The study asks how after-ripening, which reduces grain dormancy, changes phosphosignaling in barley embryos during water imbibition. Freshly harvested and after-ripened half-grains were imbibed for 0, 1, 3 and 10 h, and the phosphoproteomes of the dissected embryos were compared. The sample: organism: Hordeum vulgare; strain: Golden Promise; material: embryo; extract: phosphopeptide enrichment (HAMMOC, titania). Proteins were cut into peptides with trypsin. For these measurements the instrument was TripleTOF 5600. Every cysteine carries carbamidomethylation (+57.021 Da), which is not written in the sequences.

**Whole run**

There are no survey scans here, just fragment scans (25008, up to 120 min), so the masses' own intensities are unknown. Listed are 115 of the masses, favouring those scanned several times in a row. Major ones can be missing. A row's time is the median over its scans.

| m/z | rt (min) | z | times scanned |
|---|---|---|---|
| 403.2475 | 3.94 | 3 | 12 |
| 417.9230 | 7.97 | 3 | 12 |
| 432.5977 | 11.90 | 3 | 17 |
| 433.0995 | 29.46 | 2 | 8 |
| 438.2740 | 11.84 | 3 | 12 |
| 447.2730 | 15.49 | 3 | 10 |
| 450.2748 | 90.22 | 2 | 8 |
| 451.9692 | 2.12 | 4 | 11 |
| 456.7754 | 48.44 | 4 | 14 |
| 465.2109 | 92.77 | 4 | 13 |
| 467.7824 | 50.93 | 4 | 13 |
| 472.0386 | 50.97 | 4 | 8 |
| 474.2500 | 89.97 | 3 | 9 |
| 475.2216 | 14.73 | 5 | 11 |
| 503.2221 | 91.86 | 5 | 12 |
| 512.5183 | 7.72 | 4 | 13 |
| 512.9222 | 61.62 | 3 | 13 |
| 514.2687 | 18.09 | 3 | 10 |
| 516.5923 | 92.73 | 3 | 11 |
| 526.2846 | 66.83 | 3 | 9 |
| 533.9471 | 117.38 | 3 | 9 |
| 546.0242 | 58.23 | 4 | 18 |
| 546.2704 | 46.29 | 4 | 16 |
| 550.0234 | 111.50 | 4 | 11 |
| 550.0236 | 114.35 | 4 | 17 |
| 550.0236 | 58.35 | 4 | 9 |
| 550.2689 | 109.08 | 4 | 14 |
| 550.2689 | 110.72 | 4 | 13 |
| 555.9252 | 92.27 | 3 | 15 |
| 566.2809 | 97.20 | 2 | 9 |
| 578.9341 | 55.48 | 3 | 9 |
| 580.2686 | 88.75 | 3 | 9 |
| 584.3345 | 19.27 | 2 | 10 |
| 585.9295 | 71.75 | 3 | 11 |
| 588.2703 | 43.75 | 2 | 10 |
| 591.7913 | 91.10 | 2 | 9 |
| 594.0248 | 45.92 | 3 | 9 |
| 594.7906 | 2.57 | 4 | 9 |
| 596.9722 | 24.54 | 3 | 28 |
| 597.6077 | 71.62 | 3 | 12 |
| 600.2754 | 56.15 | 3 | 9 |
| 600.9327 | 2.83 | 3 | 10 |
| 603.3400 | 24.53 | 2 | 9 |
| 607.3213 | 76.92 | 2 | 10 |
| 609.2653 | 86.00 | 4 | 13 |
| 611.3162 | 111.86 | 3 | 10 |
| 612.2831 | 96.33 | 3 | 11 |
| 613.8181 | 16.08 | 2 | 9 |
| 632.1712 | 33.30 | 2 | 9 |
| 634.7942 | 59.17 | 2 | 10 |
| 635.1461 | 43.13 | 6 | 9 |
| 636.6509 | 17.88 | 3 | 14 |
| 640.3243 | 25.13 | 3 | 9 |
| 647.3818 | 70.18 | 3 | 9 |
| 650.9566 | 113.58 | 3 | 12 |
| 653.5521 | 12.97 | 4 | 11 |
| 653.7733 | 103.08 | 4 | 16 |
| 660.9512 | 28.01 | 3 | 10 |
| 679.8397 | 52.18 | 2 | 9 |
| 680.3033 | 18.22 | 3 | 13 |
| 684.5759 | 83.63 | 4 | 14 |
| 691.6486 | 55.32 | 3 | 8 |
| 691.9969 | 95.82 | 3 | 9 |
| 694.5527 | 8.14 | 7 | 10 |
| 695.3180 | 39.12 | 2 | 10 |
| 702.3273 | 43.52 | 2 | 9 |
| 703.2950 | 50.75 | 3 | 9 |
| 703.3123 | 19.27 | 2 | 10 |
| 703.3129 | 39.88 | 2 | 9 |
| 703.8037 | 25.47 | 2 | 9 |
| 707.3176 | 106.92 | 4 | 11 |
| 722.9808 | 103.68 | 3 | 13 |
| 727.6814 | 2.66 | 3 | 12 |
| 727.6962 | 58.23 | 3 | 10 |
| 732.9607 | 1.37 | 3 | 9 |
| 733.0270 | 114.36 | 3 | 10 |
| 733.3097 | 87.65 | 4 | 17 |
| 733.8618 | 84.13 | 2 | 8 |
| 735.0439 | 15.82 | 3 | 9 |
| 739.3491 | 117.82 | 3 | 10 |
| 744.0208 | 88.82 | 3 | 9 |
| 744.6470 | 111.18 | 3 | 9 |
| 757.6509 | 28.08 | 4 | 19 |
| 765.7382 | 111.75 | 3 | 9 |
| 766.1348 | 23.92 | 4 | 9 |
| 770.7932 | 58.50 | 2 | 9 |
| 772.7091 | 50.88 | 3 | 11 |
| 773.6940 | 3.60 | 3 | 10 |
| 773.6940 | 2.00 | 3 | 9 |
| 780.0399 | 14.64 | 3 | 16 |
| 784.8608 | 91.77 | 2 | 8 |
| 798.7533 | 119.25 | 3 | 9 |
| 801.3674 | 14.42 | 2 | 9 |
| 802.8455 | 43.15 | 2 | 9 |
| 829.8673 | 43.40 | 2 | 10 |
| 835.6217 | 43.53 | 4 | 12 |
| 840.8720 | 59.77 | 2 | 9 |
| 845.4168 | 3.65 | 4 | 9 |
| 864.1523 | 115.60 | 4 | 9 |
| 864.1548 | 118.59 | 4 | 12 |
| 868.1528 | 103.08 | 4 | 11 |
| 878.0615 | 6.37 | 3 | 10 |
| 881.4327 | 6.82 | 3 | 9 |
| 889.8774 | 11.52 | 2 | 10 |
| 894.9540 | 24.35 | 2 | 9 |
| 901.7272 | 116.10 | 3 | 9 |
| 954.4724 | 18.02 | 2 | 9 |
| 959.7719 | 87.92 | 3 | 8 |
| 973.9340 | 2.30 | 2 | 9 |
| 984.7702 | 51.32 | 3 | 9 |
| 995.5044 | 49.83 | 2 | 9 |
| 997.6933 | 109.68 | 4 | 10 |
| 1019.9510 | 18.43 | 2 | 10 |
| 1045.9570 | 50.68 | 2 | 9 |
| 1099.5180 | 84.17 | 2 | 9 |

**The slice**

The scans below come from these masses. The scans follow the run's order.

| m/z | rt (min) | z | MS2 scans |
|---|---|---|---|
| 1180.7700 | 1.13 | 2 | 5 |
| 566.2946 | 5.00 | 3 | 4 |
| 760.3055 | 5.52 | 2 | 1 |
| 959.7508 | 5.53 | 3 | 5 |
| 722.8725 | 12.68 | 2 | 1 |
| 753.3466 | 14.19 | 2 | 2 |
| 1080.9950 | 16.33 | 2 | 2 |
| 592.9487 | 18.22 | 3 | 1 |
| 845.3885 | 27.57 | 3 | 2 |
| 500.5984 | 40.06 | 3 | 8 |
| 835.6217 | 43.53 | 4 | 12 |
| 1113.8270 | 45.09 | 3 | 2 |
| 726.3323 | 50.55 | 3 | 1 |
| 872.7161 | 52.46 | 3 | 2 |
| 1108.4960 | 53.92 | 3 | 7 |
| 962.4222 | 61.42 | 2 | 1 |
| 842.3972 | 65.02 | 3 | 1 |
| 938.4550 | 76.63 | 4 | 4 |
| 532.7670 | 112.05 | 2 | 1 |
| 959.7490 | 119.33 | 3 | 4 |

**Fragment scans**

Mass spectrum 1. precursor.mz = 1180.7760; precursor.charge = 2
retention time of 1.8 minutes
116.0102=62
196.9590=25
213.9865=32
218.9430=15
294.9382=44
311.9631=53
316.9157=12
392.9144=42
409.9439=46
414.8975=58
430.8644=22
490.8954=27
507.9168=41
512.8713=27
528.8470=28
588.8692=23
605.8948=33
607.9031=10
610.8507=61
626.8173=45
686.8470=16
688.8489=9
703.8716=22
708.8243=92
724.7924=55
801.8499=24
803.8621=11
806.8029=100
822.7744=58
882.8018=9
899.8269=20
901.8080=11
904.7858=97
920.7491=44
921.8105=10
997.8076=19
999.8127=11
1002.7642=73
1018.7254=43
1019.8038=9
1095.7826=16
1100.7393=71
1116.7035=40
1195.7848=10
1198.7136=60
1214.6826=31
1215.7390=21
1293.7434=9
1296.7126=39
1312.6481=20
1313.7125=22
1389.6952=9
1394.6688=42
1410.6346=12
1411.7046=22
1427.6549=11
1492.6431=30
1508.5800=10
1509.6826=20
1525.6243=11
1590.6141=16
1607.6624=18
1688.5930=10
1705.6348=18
Explained peaks: none
Sequence: no reliable match

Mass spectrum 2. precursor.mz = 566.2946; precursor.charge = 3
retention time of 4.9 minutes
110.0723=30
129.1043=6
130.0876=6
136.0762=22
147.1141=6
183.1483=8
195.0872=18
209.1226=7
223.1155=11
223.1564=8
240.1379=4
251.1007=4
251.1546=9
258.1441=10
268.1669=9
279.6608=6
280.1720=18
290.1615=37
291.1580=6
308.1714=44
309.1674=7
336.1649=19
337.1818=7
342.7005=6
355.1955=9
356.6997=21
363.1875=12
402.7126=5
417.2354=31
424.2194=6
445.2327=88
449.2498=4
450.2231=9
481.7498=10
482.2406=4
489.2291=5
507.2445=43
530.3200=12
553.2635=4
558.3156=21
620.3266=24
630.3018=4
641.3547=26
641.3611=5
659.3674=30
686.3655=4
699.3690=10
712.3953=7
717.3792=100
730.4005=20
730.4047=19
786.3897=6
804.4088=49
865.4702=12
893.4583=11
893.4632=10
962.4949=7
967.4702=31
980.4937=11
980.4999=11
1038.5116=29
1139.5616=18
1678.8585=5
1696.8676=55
Explained peaks: 110.0723 immonium H, 130.0876 y1-NH3, 136.0762 immonium Y, 147.1141 y1, 195.0872 b2, 223.1155 b4++, 251.1007 internal YS, 258.1441 y2-H2O, 268.1669 internal PLG, 279.6608 b5++, 280.1720 a3, 290.1615 b3-H2O, 308.1714 b3, 355.1955 internal SPLG, 356.6997 b7-H2O++, 363.1875 y3, 402.7126 y8++, 417.2354 a4, 445.2327 b4, 450.2231 y4, 481.7498 b9-H2O++, 489.2291 y5-H2O, 507.2445 y5, 530.3200 a5, 558.3156 b5, 620.3266 y6, 641.3547 b6-H2O, 659.3674 b6, 699.3690 y7-H2O, 712.3953 b7-H2O, 717.3792 y7, 730.4005 b7, 786.3897 y8-H2O, 804.4088 y8, 865.4702 a8, 893.4632 b8, 962.4949 b9-H2O, 967.4702 y9, 980.4937 b9, 1038.5116 y10, 1139.5616 y11, 1696.8676 p
Sequence: HGIHITAYSPLGSSEK
Estimated probability: 0.99

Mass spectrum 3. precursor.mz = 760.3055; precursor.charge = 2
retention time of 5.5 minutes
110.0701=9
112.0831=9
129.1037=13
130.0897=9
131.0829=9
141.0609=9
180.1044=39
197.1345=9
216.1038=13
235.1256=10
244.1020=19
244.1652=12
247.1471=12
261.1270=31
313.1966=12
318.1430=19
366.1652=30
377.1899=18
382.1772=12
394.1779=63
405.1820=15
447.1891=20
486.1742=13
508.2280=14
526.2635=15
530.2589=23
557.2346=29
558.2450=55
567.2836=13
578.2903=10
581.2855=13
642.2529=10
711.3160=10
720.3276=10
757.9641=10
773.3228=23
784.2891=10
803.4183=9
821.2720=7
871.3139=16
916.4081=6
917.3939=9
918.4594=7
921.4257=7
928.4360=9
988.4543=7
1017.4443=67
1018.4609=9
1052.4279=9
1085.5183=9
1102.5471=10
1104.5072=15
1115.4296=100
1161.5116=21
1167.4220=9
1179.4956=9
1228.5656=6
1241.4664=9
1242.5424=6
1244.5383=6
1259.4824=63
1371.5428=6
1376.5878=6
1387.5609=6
Explained peaks: 129.1037 y1-H2O, 244.1652 y2, 261.1270 b2, 318.1430 b3, 405.1820 b4, 447.1891 internal PFSD, 711.3160 p-H3PO4++, 773.3228 y7-H3PO4, 784.2891 y6, 871.3139 y7, 916.4081 b9-CH4SO, 1017.4443 y9-H3PO4, 1115.4296 y9, 1161.5116 y11-H3PO4, 1241.4664 y11-H2O, 1259.4824 y11
Sequence: LM[Oxidation]GSPFSDEES[Phospho]PK
Estimated probability: 0.85
Next best: other (confidence 0.15)

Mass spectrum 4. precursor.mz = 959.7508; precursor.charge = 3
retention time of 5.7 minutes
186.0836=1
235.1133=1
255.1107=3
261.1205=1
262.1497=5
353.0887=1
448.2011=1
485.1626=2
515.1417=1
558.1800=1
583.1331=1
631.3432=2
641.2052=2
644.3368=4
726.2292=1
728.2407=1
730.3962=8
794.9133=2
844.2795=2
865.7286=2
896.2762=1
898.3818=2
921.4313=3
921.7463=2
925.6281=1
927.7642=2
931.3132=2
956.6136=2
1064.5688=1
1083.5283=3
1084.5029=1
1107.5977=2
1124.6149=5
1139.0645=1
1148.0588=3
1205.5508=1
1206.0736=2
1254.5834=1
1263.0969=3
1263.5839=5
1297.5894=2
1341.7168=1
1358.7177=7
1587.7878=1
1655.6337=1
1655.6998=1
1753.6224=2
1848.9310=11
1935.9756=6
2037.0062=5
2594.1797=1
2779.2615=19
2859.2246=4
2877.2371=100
Explained peaks: 186.0836 b2, 255.1107 b3-H3PO4, 262.1497 y2, 353.0887 b3, 485.1626 b5-H3PO4, 583.1331 b5, 631.3432 y11++, 644.3368 y6, 730.3962 y13++, 794.9133 y14++, 844.2795 b8-H3PO4, 931.3132 b9-H3PO4, 1083.5283 y19++, 1107.5977 y10-NH3, 1124.6149 y10, 1139.0645 y20-H2O++, 1148.0588 y20++, 1205.5508 y21++, 1254.5834 y22-NH3++, 1263.0969 y22++, 1297.5894 y23-H3PO4++, 1341.7168 y12-NH3, 1358.7177 y12, 1655.6337 b15-H3PO4, 1753.6224 b15, 1848.9310 y16, 1935.9756 y17, 2037.0062 y18, 2594.1797 y23-H3PO4, 2877.2371 p
Sequence: NAS[Phospho]DDEETSPYETPHPNIRPVGESR
Estimated probability: 0.99

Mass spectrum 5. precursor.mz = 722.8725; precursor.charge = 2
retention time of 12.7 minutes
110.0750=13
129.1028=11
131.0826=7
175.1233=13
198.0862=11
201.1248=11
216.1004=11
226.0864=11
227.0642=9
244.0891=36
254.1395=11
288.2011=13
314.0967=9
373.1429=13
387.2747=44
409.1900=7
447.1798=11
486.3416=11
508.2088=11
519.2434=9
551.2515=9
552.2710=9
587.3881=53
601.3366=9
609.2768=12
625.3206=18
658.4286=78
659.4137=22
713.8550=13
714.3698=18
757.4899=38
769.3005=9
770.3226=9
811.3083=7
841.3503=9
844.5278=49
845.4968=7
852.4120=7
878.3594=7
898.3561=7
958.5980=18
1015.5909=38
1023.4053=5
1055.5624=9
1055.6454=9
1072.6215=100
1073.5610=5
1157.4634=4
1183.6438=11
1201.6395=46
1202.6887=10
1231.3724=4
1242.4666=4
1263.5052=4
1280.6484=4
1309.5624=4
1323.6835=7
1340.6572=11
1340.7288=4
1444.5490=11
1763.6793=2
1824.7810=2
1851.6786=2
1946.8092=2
Explained peaks: 201.1248 internal TV, 216.1004 a2, 226.0864 b2-H2O, 227.0642 b2-NH3, 244.0891 b2, 288.2011 y2, 387.2747 y3, 486.3416 y4, 587.3881 y5, 601.3366 y12++, 658.4286 y6, 713.8550 p-H2O++, 714.3698 p-NH3++, 757.4899 y7, 769.3005 b8-H2O, 844.5278 y8, 1015.5909 y10, 1072.6215 y11, 1183.6438 y12-H2O, 1201.6395 y12
Sequence: NEEGGNSVATVVLR
Estimated probability: 0.99

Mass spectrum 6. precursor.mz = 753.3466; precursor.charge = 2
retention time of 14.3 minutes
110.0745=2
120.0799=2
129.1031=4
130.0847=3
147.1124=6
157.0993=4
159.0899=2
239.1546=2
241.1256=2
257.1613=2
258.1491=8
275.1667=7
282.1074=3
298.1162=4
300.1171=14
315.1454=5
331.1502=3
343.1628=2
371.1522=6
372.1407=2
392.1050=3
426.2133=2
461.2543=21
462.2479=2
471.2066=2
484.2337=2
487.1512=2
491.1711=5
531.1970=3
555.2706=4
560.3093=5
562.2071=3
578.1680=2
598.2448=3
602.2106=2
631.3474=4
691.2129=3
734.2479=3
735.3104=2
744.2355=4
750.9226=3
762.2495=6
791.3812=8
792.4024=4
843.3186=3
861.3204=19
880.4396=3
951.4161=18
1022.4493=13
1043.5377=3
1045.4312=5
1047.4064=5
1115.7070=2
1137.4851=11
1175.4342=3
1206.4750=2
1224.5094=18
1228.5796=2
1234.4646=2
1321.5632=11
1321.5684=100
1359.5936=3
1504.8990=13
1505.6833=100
Explained peaks: 129.1031 y1-H2O, 130.0847 y1-NH3, 147.1124 y1, 159.0899 immonium W, 257.1613 y2-H2O, 258.1491 y2-NH3, 275.1667 y2, 282.1074 internal PSD-H2O, 300.1171 internal PSD, 315.1454 internal WQ, 371.1522 internal APSD, 392.1050 internal ACC, 461.2543 y3, 484.2337 b5, 491.1711 internal CCAV, 555.2706 b6, 560.3093 y4, 631.3474 y5, 691.2129 internal PSDACC, 791.3812 y6, 951.4161 y7, 1022.4493 y8, 1045.4312 b10, 1137.4851 y9, 1206.4750 y10-H2O, 1224.5094 y10, 1321.5684 y11, 1359.5936 b12, 1505.6833 p
Sequence: LAPSDACCAVWQK
Estimated probability: 0.99

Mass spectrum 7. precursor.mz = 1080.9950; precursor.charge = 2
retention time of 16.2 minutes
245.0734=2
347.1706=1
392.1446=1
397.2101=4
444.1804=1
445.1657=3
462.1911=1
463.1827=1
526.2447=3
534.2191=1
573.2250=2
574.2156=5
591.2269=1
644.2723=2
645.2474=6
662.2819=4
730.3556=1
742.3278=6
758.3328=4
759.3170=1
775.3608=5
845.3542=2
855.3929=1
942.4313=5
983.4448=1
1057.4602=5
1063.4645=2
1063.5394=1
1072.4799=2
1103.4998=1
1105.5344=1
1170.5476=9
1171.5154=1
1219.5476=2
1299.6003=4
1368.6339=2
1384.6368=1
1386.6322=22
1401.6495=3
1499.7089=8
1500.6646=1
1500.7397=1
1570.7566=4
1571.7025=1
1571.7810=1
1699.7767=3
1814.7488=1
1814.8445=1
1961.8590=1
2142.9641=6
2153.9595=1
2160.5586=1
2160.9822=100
Explained peaks: 347.1706 b3, 392.1446 internal FDE, 397.2101 y3, 444.1804 b4-H2O, 445.1657 b4-NH3, 462.1911 b4, 463.1827 internal AFDE, 526.2447 y4, 573.2250 b5-H2O, 574.2156 b5-NH3, 644.2723 b6-H2O, 645.2474 b6-NH3, 662.2819 b6, 742.3278 y6, 758.3328 b7-NH3, 775.3608 b7, 845.3542 b8-NH3, 855.3929 y7, 942.4313 y8, 1057.4602 y9, 1072.4799 p-NH3++, 1170.5476 y10, 1219.5476 b11, 1299.6003 y11, 1368.6339 y12-H2O, 1386.6322 y12, 1401.6495 b13-H2O, 1499.7089 y13, 1570.7566 y14, 1699.7767 y15, 1814.8445 y16, 1961.8590 y17, 2160.9822 p
Sequence: QAFDEAISELDSLSEESYK
Estimated probability: 0.99

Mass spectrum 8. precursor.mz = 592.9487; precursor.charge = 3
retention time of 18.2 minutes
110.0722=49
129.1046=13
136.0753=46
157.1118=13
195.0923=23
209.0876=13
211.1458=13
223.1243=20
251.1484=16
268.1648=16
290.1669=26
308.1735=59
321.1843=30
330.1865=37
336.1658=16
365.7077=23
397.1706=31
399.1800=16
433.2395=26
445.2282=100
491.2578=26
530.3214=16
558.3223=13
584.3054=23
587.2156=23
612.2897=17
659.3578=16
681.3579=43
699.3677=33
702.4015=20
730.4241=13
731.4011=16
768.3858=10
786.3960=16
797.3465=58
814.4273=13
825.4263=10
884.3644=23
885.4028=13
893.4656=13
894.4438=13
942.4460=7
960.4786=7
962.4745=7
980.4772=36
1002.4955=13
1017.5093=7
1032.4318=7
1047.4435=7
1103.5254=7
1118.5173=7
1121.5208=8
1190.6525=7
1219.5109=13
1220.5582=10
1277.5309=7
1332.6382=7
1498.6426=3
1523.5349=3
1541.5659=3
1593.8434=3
Relative to scan 2, this peptide measures about 79.96 Da heavier. The peaks in common include that scan's b3, b4, b5, b6, b8 and b9. Moved by the same mass: scan 2's y5 to 587.2156, y7 to 797.3465, y8 to 884.3644, y9 to 1047.4435, y11 to 1219.5109.
Explained peaks: 110.0722 immonium H, 136.0753 immonium Y, 211.1458 internal PL, 268.1648 internal PLG, 290.1669 b3-H2O, 308.1735 b3, 321.1843 b6-H2O++, 330.1865 b6++, 365.7077 b7++, 399.1800 y7++, 445.2282 b4, 530.3214 a5, 558.3223 b5, 587.2156 y5, 659.3578 b6, 699.3677 y7-H3PO4, 786.3960 y8-H3PO4, 797.3465 y7, 884.3644 y8, 893.4656 b8, 962.4745 b9-H2O, 980.4772 b9, 1047.4435 y9, 1190.6525 b11, 1219.5109 y11
Sequence: HGIHITAYSPLGSS[Phospho]EK
Estimated probability: 0.60
Next best: HGIHITAYSPLGS[Phospho]SEK (confidence 0.40)
The fragments leave the site open.

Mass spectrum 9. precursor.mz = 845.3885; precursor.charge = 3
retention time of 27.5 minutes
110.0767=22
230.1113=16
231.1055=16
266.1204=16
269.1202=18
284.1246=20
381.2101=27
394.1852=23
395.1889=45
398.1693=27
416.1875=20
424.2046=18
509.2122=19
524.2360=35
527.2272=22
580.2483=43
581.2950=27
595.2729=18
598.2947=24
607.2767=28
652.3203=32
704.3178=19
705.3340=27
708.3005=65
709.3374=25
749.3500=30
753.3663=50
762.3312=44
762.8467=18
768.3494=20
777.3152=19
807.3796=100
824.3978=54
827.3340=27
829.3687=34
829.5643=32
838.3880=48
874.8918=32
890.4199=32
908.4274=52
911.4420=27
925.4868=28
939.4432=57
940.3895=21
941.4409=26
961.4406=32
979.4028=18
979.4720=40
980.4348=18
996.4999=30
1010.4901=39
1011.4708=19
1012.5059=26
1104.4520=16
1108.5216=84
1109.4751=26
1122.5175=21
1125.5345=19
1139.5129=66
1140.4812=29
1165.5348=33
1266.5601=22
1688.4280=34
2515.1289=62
Explained peaks: none
Sequence: unidentified

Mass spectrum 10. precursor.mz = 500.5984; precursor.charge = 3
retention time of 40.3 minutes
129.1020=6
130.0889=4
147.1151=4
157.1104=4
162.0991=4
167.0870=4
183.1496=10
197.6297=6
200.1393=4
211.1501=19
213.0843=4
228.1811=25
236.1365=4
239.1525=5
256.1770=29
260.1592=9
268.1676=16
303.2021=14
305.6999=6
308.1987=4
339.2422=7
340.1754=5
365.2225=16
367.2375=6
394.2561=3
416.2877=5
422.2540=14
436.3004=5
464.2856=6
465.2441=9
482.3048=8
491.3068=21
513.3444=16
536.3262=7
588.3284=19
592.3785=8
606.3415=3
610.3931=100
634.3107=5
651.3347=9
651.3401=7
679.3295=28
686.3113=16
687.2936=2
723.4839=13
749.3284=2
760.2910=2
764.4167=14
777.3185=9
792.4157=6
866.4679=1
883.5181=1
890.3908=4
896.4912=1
Explained peaks: 129.1020 y1-H2O, 147.1151 y1, 228.1811 a2, 239.1525 b2-NH3, 256.1770 b2, 260.1592 b5-H3PO4++, 268.1676 internal PIG, 303.2021 y3, 305.6999 y6++, 308.1987 internal LPP, 340.1754 b6-H3PO4++, 367.2375 internal PIGV, 416.2877 y4, 422.2540 b4-H3PO4, 464.2856 internal PPIGV, 513.3444 y5, 610.3931 y6, 679.3295 b6-H3PO4, 723.4839 y7, 760.2910 b6-NH3, 777.3185 b6, 792.4157 b7-H3PO4, 866.4679 y8-NH3, 883.5181 y8, 890.3908 b7
Sequence: RVPS[Phospho]PCLPPIGVK
Estimated probability: 0.99

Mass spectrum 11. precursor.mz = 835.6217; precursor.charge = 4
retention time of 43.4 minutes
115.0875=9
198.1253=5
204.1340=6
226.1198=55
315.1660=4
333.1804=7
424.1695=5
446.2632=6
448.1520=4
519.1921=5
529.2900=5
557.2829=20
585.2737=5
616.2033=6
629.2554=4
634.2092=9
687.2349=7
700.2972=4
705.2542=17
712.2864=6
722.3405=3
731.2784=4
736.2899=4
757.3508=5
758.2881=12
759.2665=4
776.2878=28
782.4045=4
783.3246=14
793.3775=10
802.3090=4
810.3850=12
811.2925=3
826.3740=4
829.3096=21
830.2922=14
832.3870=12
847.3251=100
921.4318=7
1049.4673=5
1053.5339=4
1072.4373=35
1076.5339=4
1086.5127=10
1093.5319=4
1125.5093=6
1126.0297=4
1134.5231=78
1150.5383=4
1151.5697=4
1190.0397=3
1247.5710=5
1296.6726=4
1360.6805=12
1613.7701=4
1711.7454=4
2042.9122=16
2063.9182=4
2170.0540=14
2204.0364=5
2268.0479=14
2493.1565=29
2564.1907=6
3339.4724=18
Explained peaks: 198.1253 internal PQ-CO, 204.1340 y2, 226.1198 internal PQ, 315.1660 y3-H2O, 333.1804 y3, 446.2632 y4, 448.1520 internal M[Oxidation]DGQ, 519.1921 b5, 557.2829 y5-H2O, 616.2033 b6-H2O, 634.2092 b6, 687.2349 b7-H2O, 705.2542 b7, 712.2864 b8-CH4SO, 722.3405 y6, 758.2881 b8-H2O, 759.2665 b8-NH3, 776.2878 b8, 783.3246 b9-CH4SO, 793.3775 y7, 829.3096 b9-H2O, 830.2922 b9-NH3, 847.3251 b9, 921.4318 y8, 1072.4373 b11, 1125.5093 y21-H2O++, 1126.0297 y21-NH3++, 1134.5231 y21++, 1150.5383 y10, 1190.0397 y22-NH3++, 1296.6726 y12-CH4SO, 1360.6805 y12, 1613.7701 y15-H3PO4, 1711.7454 y15, 2042.9122 y18, 2170.0540 y21-H3PO4, 2204.0364 y21-CH4SO, 2268.0479 y21, 2493.1565 y23, 2564.1907 y24, 3339.4724 p
Sequence: AM[Oxidation]DGQDAAAPQPGAPPHPSS[Phospho]PLTQQAM[Oxidation]ELEGK
Estimated probability: 0.75
Next best: AM[Oxidation]DGQDAAAPQPGAPPHPS[Phospho]SPLTQQAM[Oxidation]ELEGK (confidence 0.25)
The fragments leave the site open.

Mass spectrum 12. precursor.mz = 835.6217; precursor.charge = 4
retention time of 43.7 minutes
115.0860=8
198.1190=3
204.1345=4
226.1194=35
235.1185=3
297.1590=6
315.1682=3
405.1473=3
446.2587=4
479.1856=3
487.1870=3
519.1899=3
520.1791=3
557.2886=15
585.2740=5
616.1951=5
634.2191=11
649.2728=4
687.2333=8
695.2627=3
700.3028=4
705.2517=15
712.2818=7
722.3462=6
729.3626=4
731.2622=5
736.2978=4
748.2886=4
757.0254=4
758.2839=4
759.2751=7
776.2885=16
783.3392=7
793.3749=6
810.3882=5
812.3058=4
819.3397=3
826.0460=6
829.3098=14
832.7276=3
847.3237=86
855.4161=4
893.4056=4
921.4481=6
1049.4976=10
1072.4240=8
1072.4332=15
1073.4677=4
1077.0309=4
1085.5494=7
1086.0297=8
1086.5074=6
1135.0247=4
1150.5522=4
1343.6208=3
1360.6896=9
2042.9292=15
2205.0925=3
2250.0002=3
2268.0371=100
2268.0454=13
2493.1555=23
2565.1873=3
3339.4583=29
Explained peaks: 204.1345 y2, 226.1194 internal PQ, 235.1185 internal PH, 297.1590 internal APQ, 315.1682 y3-H2O, 446.2587 y4, 519.1899 b5, 557.2886 y5-H2O, 616.1951 b6-H2O, 634.2191 b6, 687.2333 b7-H2O, 705.2517 b7, 722.3462 y6, 758.2839 b8-H2O, 759.2751 b8-NH3, 776.2885 b8, 793.3749 y7, 829.3098 b9-H2O, 847.3237 b9, 855.4161 y24+++, 921.4481 y8, 1049.4976 y9, 1072.4332 b11, 1085.5494 y21-H3PO4++, 1150.5522 y10, 1360.6896 y12, 2042.9292 y18, 2250.0002 y21-H2O, 2268.0371 y21, 2493.1555 y23, 3339.4583 p
Sequence: AM[Oxidation]DGQDAAAPQPGAPPHPSS[Phospho]PLTQQAM[Oxidation]ELEGK
Estimated probability: 0.70
Next best: AM[Oxidation]DGQDAAAPQPGAPPHPS[Phospho]SPLTQQAM[Oxidation]ELEGK (confidence 0.20)
The fragments leave the site open.

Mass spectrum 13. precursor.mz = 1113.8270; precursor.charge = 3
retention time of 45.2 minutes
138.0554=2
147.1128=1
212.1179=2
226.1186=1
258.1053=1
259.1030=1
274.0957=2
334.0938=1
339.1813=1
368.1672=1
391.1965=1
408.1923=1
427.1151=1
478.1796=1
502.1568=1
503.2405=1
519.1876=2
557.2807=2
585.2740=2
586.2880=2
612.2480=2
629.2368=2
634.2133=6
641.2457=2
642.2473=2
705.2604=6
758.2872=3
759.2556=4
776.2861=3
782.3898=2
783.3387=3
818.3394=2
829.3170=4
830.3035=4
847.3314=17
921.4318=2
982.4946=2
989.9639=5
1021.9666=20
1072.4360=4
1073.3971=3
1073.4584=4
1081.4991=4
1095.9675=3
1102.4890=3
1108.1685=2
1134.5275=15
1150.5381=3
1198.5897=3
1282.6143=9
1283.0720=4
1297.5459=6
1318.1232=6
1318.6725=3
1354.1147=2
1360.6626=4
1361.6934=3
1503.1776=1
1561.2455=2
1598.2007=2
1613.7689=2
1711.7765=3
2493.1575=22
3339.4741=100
Explained peaks: 147.1128 y1, 226.1186 internal PQ, 502.1568 b5-NH3, 519.1876 b5, 557.2807 internal PGAPPH, 634.2133 b6, 705.2604 b7, 758.2872 b8-H2O, 759.2556 b8-NH3, 776.2861 b8, 829.3170 b9-H2O, 830.3035 b9-NH3, 847.3314 b9, 921.4318 y8, 989.9639 y18-CH4SO++, 1021.9666 y18++, 1072.4360 b11, 1108.1685 p-NH3+++, 1134.5275 y21++, 1150.5381 y10, 1282.6143 y24++, 1297.5459 b14, 1318.1232 y25++, 1360.6626 y12, 1613.7689 y15-H3PO4, 1711.7765 y15, 2493.1575 y23, 3339.4741 p
Sequence: AM[Oxidation]DGQDAAAPQPGAPPHPSS[Phospho]PLTQQAM[Oxidation]ELEGK
Estimated probability: 0.75
Next best: AM[Oxidation]DGQDAAAPQPGAPPHPS[Phospho]SPLTQQAM[Oxidation]ELEGK (confidence 0.15)
The fragments leave the site open.

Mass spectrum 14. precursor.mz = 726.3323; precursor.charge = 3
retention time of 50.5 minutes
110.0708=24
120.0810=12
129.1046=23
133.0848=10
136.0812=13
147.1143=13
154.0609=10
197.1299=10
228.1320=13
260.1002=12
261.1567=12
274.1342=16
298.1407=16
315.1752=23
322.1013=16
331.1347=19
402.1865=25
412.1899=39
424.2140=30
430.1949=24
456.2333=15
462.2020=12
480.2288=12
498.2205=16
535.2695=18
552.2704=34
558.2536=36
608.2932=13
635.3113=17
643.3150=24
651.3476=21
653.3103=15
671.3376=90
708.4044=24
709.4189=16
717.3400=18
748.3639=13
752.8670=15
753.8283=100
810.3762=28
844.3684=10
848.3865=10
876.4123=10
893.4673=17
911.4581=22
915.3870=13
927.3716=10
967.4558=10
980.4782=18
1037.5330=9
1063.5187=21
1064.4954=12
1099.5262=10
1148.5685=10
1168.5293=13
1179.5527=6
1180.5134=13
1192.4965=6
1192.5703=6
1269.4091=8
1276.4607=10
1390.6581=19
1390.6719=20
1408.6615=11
Explained peaks: 147.1143 y1, 261.1567 y2, 412.1899 b5-H2O, 424.2140 y3, 430.1949 b5, 456.2333 y7++, 552.2704 y4, 558.2536 b6, 651.3476 y5, 671.3376 b7, 753.8283 y12++, 810.3762 y13++, 911.4581 y7, 967.4558 y16++, 980.4782 b10-H2O, 1099.5262 b11, 1168.5293 b12-H3PO4, 1408.6615 y12-H3PO4
Sequence: AGDSVQLPTETS[Phospho]PYVQYNK
Estimated probability: 0.95

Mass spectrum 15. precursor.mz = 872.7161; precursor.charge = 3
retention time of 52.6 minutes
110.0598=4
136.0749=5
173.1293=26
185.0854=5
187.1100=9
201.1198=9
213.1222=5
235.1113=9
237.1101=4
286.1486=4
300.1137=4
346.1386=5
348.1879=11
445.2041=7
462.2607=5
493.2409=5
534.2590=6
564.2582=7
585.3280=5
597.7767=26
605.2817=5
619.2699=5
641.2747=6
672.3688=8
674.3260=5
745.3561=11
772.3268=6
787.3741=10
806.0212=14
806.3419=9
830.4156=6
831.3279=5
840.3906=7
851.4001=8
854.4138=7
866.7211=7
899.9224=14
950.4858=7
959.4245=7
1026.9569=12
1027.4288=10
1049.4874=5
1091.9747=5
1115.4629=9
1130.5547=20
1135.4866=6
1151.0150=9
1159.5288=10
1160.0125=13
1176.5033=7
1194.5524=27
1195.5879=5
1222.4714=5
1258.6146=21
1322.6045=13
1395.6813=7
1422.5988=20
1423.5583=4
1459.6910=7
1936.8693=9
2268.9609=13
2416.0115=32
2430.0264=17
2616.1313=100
Explained peaks: 136.0749 immonium Y, 173.1293 a2, 187.1100 y2, 201.1198 b2, 286.1486 internal ER, 348.1879 b3, 564.2582 b5, 585.3280 y5, 597.7767 y10++, 672.3688 y6, 851.4001 y15++, 866.7211 p-H2O+++, 899.9224 y16++, 1026.9569 y18++, 1130.5547 y10-CH4SO, 1159.5288 y21-H3PO4++, 1194.5524 y10, 1258.6146 y12-CH4SO, 1322.6045 y12, 1422.5988 b13, 1459.6910 y13, 2268.9609 y20, 2416.0115 y21, 2430.0264 b21, 2616.1313 p
Sequence: TVFSESS[Phospho]PELHGAPM[Oxidation]YDSERIPA
Estimated probability: 0.70
Next best: TVFSES[Phospho]SPELHGAPM[Oxidation]YDSERIPA (confidence 0.25)
The fragments leave the site open.

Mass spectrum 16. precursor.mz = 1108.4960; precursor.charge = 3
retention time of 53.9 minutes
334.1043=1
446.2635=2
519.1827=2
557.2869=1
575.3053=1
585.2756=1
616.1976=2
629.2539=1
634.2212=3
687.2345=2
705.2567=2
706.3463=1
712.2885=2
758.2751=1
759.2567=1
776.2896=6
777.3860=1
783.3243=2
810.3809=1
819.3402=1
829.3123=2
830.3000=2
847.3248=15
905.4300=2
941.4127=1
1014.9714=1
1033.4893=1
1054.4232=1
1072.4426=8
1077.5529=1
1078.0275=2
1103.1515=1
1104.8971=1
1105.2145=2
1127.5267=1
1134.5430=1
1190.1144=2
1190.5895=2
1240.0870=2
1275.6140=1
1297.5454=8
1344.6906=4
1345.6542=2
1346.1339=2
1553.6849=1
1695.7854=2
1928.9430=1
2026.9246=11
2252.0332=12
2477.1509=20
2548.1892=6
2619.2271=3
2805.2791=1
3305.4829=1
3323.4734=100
Explained peaks: 334.1043 b3, 446.2635 y4, 519.1827 b5, 557.2869 y5-H2O, 575.3053 y5, 616.1976 b6-H2O, 634.2212 b6, 687.2345 b7-H2O, 705.2567 b7, 706.3463 y6, 712.2885 b8-CH4SO, 758.2751 b8-H2O, 759.2567 b8-NH3, 776.2896 b8, 777.3860 y7, 783.3243 b9-CH4SO, 829.3123 b9-H2O, 830.3000 b9-NH3, 847.3248 b9, 905.4300 y8, 941.4127 b20-H3PO4++, 1033.4893 y9, 1054.4232 b11-H2O, 1072.4426 b11, 1077.5529 y21-H3PO4++, 1134.5430 y10, 1190.1144 y23-H3PO4++, 1297.5454 b14, 1344.6906 y12, 1345.6542 y26++, 1695.7854 y15, 1928.9430 y18-H3PO4, 2026.9246 y18, 2252.0332 y21, 2477.1509 y23, 2548.1892 y24, 2619.2271 y25, 2805.2791 y27, 3323.4734 p
Sequence: AM[Oxidation]DGQDAAAPQPGAPPHPSS[Phospho]PLTQQAMELEGK
Estimated probability: 0.80
Next best: AM[Oxidation]DGQDAAAPQPGAPPHPS[Phospho]SPLTQQAMELEGK (confidence 0.15)
The fragments leave the site open.

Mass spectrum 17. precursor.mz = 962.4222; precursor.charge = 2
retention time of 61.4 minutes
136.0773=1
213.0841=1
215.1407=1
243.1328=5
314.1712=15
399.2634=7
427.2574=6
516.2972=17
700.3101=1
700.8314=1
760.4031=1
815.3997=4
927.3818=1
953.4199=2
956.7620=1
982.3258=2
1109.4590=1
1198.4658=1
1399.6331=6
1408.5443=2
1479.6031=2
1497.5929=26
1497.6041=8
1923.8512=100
Explained peaks: 215.1407 a2, 243.1328 b2, 314.1712 b3, 399.2634 a4, 427.2574 b4, 516.2972 y4, 700.3101 y13-H3PO4++, 815.3997 y7, 953.4199 p-H2O++, 1109.4590 b10, 1198.4658 y10, 1399.6331 y13-H3PO4, 1408.5443 b13, 1479.6031 y13-H2O, 1497.5929 y13
Sequence: LEAIPDSSES[Phospho]PSDPFPR
Estimated probability: 0.70
Next best: LEAIPDSS[Phospho]ESPSDPFPR (confidence 0.15); other (confidence 0.15)
The fragments leave the site open.

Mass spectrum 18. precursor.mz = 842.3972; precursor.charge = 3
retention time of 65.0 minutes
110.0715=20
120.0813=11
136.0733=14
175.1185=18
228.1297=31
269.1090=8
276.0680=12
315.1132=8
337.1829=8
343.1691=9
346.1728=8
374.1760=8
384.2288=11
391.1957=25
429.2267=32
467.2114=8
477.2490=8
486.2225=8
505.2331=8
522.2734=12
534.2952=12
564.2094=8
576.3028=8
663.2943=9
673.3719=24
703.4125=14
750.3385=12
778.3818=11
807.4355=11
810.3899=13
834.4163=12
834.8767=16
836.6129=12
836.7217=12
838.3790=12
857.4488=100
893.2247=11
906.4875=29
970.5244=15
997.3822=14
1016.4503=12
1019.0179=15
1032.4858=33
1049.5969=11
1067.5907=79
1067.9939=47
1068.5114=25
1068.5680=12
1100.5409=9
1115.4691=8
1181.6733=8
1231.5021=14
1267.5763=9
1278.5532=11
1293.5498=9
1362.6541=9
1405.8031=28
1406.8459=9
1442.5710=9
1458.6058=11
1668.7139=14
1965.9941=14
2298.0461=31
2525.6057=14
Explained peaks: 136.0733 immonium Y, 175.1185 y1, 337.1829 y7++, 374.1760 b3-NH3, 391.1957 b3, 429.2267 y9++, 477.2490 y10-NH3++, 534.2952 y11++, 576.3028 y6, 673.3719 y7, 703.4125 y14++, 834.4163 b15-H3PO4++, 834.8767 b14++, 836.7217 p-NH3+++, 857.4488 y9, 970.5244 y10, 1019.0179 y20-H3PO4++, 1032.4858 y19++, 1067.5907 y11, 1067.9939 y20++, 1100.5409 y21-H3PO4++, 1405.8031 y14, 1458.6058 b12, 1668.7139 b14, 1965.9941 y19-H3PO4, 2298.0461 y21
Sequence: LNYATCDDS[Phospho]PKLPLPSPSGGLSR
Estimated probability: 0.90
Next best: LNYAT[Phospho]CDDSPKLPLPSPSGGLSR (confidence 0.05)
The fragments leave the site open.

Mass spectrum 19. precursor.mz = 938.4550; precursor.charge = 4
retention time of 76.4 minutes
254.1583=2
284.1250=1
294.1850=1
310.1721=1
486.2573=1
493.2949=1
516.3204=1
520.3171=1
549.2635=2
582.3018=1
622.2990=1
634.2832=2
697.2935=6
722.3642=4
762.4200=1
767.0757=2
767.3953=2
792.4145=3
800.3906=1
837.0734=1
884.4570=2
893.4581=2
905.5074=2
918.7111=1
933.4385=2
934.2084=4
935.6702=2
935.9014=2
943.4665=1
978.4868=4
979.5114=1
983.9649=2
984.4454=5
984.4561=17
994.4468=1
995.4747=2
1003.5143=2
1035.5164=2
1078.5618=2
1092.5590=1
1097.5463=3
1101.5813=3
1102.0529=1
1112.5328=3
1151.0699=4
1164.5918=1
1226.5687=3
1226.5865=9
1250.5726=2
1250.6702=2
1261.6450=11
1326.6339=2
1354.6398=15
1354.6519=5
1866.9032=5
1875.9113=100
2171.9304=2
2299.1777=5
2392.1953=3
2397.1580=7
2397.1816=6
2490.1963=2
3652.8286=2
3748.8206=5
Explained peaks: 254.1583 b2, 493.2949 b5, 516.3204 y4, 549.2635 b11++, 722.3642 b8, 792.4145 y6, 884.4570 y16-H3PO4++, 933.4385 y16++, 934.2084 p-NH3++++, 943.4665 b18++, 978.4868 y8, 983.9649 y17++, 984.4561 b10, 1003.5143 y18-H3PO4++, 1035.5164 b20++, 1097.5463 b11, 1101.5813 y20-H3PO4++, 1164.5918 y10, 1226.5865 b12, 1261.6450 y11, 1354.6398 b13, 1875.9113 p++, 2299.1777 y21-H3PO4, 2392.1953 b23-H3PO4, 2397.1580 y21, 2490.1963 b23
Sequence: PRPAAGGDFDIEQPPVHTPSPRS[Phospho]PSVGEFELVER
Estimated probability: 0.75
Next best: PRPAAGGDFDIEQPPVHTPS[Phospho]PRSPSVGEFELVER (confidence 0.25)
The fragments leave the site open.

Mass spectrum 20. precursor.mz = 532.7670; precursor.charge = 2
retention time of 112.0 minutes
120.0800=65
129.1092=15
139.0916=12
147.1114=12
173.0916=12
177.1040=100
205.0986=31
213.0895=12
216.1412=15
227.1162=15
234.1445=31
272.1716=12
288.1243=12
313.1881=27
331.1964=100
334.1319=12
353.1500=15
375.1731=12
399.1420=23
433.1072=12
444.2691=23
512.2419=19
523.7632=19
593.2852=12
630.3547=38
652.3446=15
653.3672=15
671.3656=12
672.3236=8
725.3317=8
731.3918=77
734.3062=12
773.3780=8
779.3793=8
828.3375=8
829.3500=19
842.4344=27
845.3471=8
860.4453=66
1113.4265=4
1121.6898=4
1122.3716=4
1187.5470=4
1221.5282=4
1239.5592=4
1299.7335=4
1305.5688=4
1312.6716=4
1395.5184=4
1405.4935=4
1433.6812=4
Explained peaks: 120.0800 immonium F, 147.1114 y1, 173.0916 internal TA, 177.1040 a2, 205.0986 b2, 234.1445 y2, 313.1881 y3-H2O, 331.1964 y3, 523.7632 p-H2O++, 630.3547 y6, 731.3918 y7, 842.4344 y8-H2O, 860.4453 y8
Sequence: GFETADLPSK
Estimated probability: 0.99

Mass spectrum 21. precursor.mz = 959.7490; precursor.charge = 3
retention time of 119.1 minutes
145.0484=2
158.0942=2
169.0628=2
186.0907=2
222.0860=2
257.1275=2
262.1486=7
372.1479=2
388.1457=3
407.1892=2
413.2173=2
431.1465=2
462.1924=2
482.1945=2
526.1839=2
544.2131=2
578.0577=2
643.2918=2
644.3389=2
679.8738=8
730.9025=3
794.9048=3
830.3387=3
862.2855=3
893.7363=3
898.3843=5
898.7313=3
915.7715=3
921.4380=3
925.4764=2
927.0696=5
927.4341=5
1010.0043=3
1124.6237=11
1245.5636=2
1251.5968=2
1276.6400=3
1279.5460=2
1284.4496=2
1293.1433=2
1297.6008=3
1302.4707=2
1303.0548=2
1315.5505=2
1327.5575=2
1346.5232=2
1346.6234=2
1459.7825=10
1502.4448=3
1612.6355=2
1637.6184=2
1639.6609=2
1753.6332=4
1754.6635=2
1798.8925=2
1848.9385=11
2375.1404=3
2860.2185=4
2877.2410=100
Same precursor as scan 4, but 113 min later. A modification may sit on another residue here, which would move the fragments between the two sites. The peaks in common include that scan's b15, y2, y6, y10, y14++ and y16.
Explained peaks: 158.0942 a2, 169.0628 b2-NH3, 186.0907 b2, 262.1486 y2, 388.1457 b4, 644.3389 y6, 679.8738 y12++, 794.9048 y14++, 1010.0043 y18-H3PO4++, 1124.6237 y10, 1245.5636 y21++, 1297.6008 y23-H3PO4++, 1303.0548 y22++, 1459.7825 y13, 1753.6332 b15, 1848.9385 y16, 2877.2410 p
Sequence: NASDDEETS[Phospho]PYETPHPNIRPVGESR
Estimated probability: 0.75
Next best: NASDDEET[Phospho]SPYETPHPNIRPVGESR (confidence 0.15)
The fragments leave the site open.

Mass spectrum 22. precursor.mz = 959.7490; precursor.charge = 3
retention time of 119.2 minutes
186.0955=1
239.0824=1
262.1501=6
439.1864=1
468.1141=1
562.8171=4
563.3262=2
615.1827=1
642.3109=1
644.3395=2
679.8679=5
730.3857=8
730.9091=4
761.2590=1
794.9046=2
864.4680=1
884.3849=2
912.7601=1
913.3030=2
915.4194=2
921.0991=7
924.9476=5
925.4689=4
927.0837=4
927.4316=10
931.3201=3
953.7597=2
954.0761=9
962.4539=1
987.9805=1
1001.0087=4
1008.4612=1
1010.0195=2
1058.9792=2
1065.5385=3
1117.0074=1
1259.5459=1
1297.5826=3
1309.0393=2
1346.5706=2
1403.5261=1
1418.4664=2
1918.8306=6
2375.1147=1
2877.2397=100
Same precursor as scan 4, but 114 min later. A modification may sit on another residue here, which would move the fragments between the two sites. Recurring here: that scan's y2, y6, y13++ and y14++.
Explained peaks: 262.1501 y2, 562.8171 y10++, 615.1827 b6-NH3, 644.3395 y6, 679.8679 y12++, 730.3857 y13++, 761.2590 b7, 794.9046 y14++, 927.0837 p-H3PO4+++, 931.3201 b9-H3PO4, 953.7597 p-H2O+++, 954.0761 p-NH3+++, 1008.4612 y17++, 1010.0195 y18-H3PO4++, 1058.9792 y18++, 1117.0074 b20-H3PO4++, 1259.5459 b23-H3PO4++, 1297.5826 y23-H3PO4++, 1346.5706 y23++, 1418.4664 b12, 2877.2397 p
Sequence: NASDDEETS[Phospho]PYETPHPNIRPVGESR
Estimated probability: 0.85
Next best: other (confidence 0.15)

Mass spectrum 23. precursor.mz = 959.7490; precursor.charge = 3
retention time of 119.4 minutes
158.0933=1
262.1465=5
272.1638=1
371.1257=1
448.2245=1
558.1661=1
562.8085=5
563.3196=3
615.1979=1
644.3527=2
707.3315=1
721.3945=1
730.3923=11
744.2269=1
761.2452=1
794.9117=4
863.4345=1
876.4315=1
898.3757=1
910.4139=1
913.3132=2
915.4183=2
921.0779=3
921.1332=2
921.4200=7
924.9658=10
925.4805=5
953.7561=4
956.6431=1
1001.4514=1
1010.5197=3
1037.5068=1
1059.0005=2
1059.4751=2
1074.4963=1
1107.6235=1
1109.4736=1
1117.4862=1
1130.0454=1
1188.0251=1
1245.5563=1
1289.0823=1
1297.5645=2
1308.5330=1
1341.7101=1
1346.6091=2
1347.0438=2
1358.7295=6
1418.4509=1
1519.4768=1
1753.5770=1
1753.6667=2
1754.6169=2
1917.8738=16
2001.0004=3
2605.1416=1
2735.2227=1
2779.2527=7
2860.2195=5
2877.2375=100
The same precursor as scan 22 and at about the same time. Recurring here: scan 22's b7, b12, y2, y10++, y13++, y14++ and y18++.
Explained peaks: 158.0933 a2, 262.1465 y2, 371.1257 b4-NH3, 562.8085 y10++, 615.1979 b6-NH3, 721.3945 y13-H2O++, 730.3923 y13++, 744.2269 b7-NH3, 761.2452 b7, 794.9117 y14++, 876.4315 y15++, 924.9658 y16++, 953.7561 p-H2O+++, 1010.5197 y9-NH3, 1059.0005 y18++, 1188.0251 y20++, 1245.5563 y21++, 1297.5645 y23-H3PO4++, 1308.5330 b23++, 1341.7101 y12-NH3, 1358.7295 y12, 1418.4509 b12, 1519.4768 b13, 1753.5770 b15, 2605.1416 y22
Sequence: NASDDEETS[Phospho]PYETPHPNIRPVGESR
Estimated probability: 0.75
Next best: NASDDEET[Phospho]SPYETPHPNIRPVGESR (confidence 0.15)
The fragments leave the site open.

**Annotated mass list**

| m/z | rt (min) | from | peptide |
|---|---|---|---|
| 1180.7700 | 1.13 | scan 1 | unknown |
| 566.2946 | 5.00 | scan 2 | HGIHITAYSPLGSSEK |
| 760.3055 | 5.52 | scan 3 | LM[Oxidation]GSPFSDEES[Phospho]PK |
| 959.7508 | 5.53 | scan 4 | NAS[Phospho]DDEETSPYETPHPNIRPVGESR |
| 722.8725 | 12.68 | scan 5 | NEEGGNSVATVVLR |
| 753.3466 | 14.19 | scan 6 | LAPSDACCAVWQK |
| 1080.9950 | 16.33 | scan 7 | QAFDEAISELDSLSEESYK |
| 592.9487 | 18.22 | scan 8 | HGIHITAYSPLGSS[Phospho]EK (site uncertain) |
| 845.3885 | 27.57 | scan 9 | unknown |
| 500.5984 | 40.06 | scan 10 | RVPS[Phospho]PCLPPIGVK |
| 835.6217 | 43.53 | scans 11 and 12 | AM[Oxidation]DGQDAAAPQPGAPPHPSS[Phospho]PLTQQAM[Oxidation]ELEGK (site uncertain) |
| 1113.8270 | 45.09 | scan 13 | AM[Oxidation]DGQDAAAPQPGAPPHPSS[Phospho]PLTQQAM[Oxidation]ELEGK (site uncertain) |
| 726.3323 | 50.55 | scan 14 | AGDSVQLPTETS[Phospho]PYVQYNK |
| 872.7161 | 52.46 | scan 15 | TVFSESS[Phospho]PELHGAPM[Oxidation]YDSERIPA (site uncertain) |
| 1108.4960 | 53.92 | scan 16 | AM[Oxidation]DGQDAAAPQPGAPPHPSS[Phospho]PLTQQAMELEGK (site uncertain) |
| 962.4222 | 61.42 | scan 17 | LEAIPDSSES[Phospho]PSDPFPR (site uncertain) |
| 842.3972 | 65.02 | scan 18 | LNYATCDDS[Phospho]PKLPLPSPSGGLSR (site uncertain) |
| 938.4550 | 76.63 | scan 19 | PRPAAGGDFDIEQPPVHTPSPRS[Phospho]PSVGEFELVER (site uncertain) |
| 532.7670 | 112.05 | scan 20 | GFETADLPSK |
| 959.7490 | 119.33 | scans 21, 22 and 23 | NASDDEETS[Phospho]PYETPHPNIRPVGESR |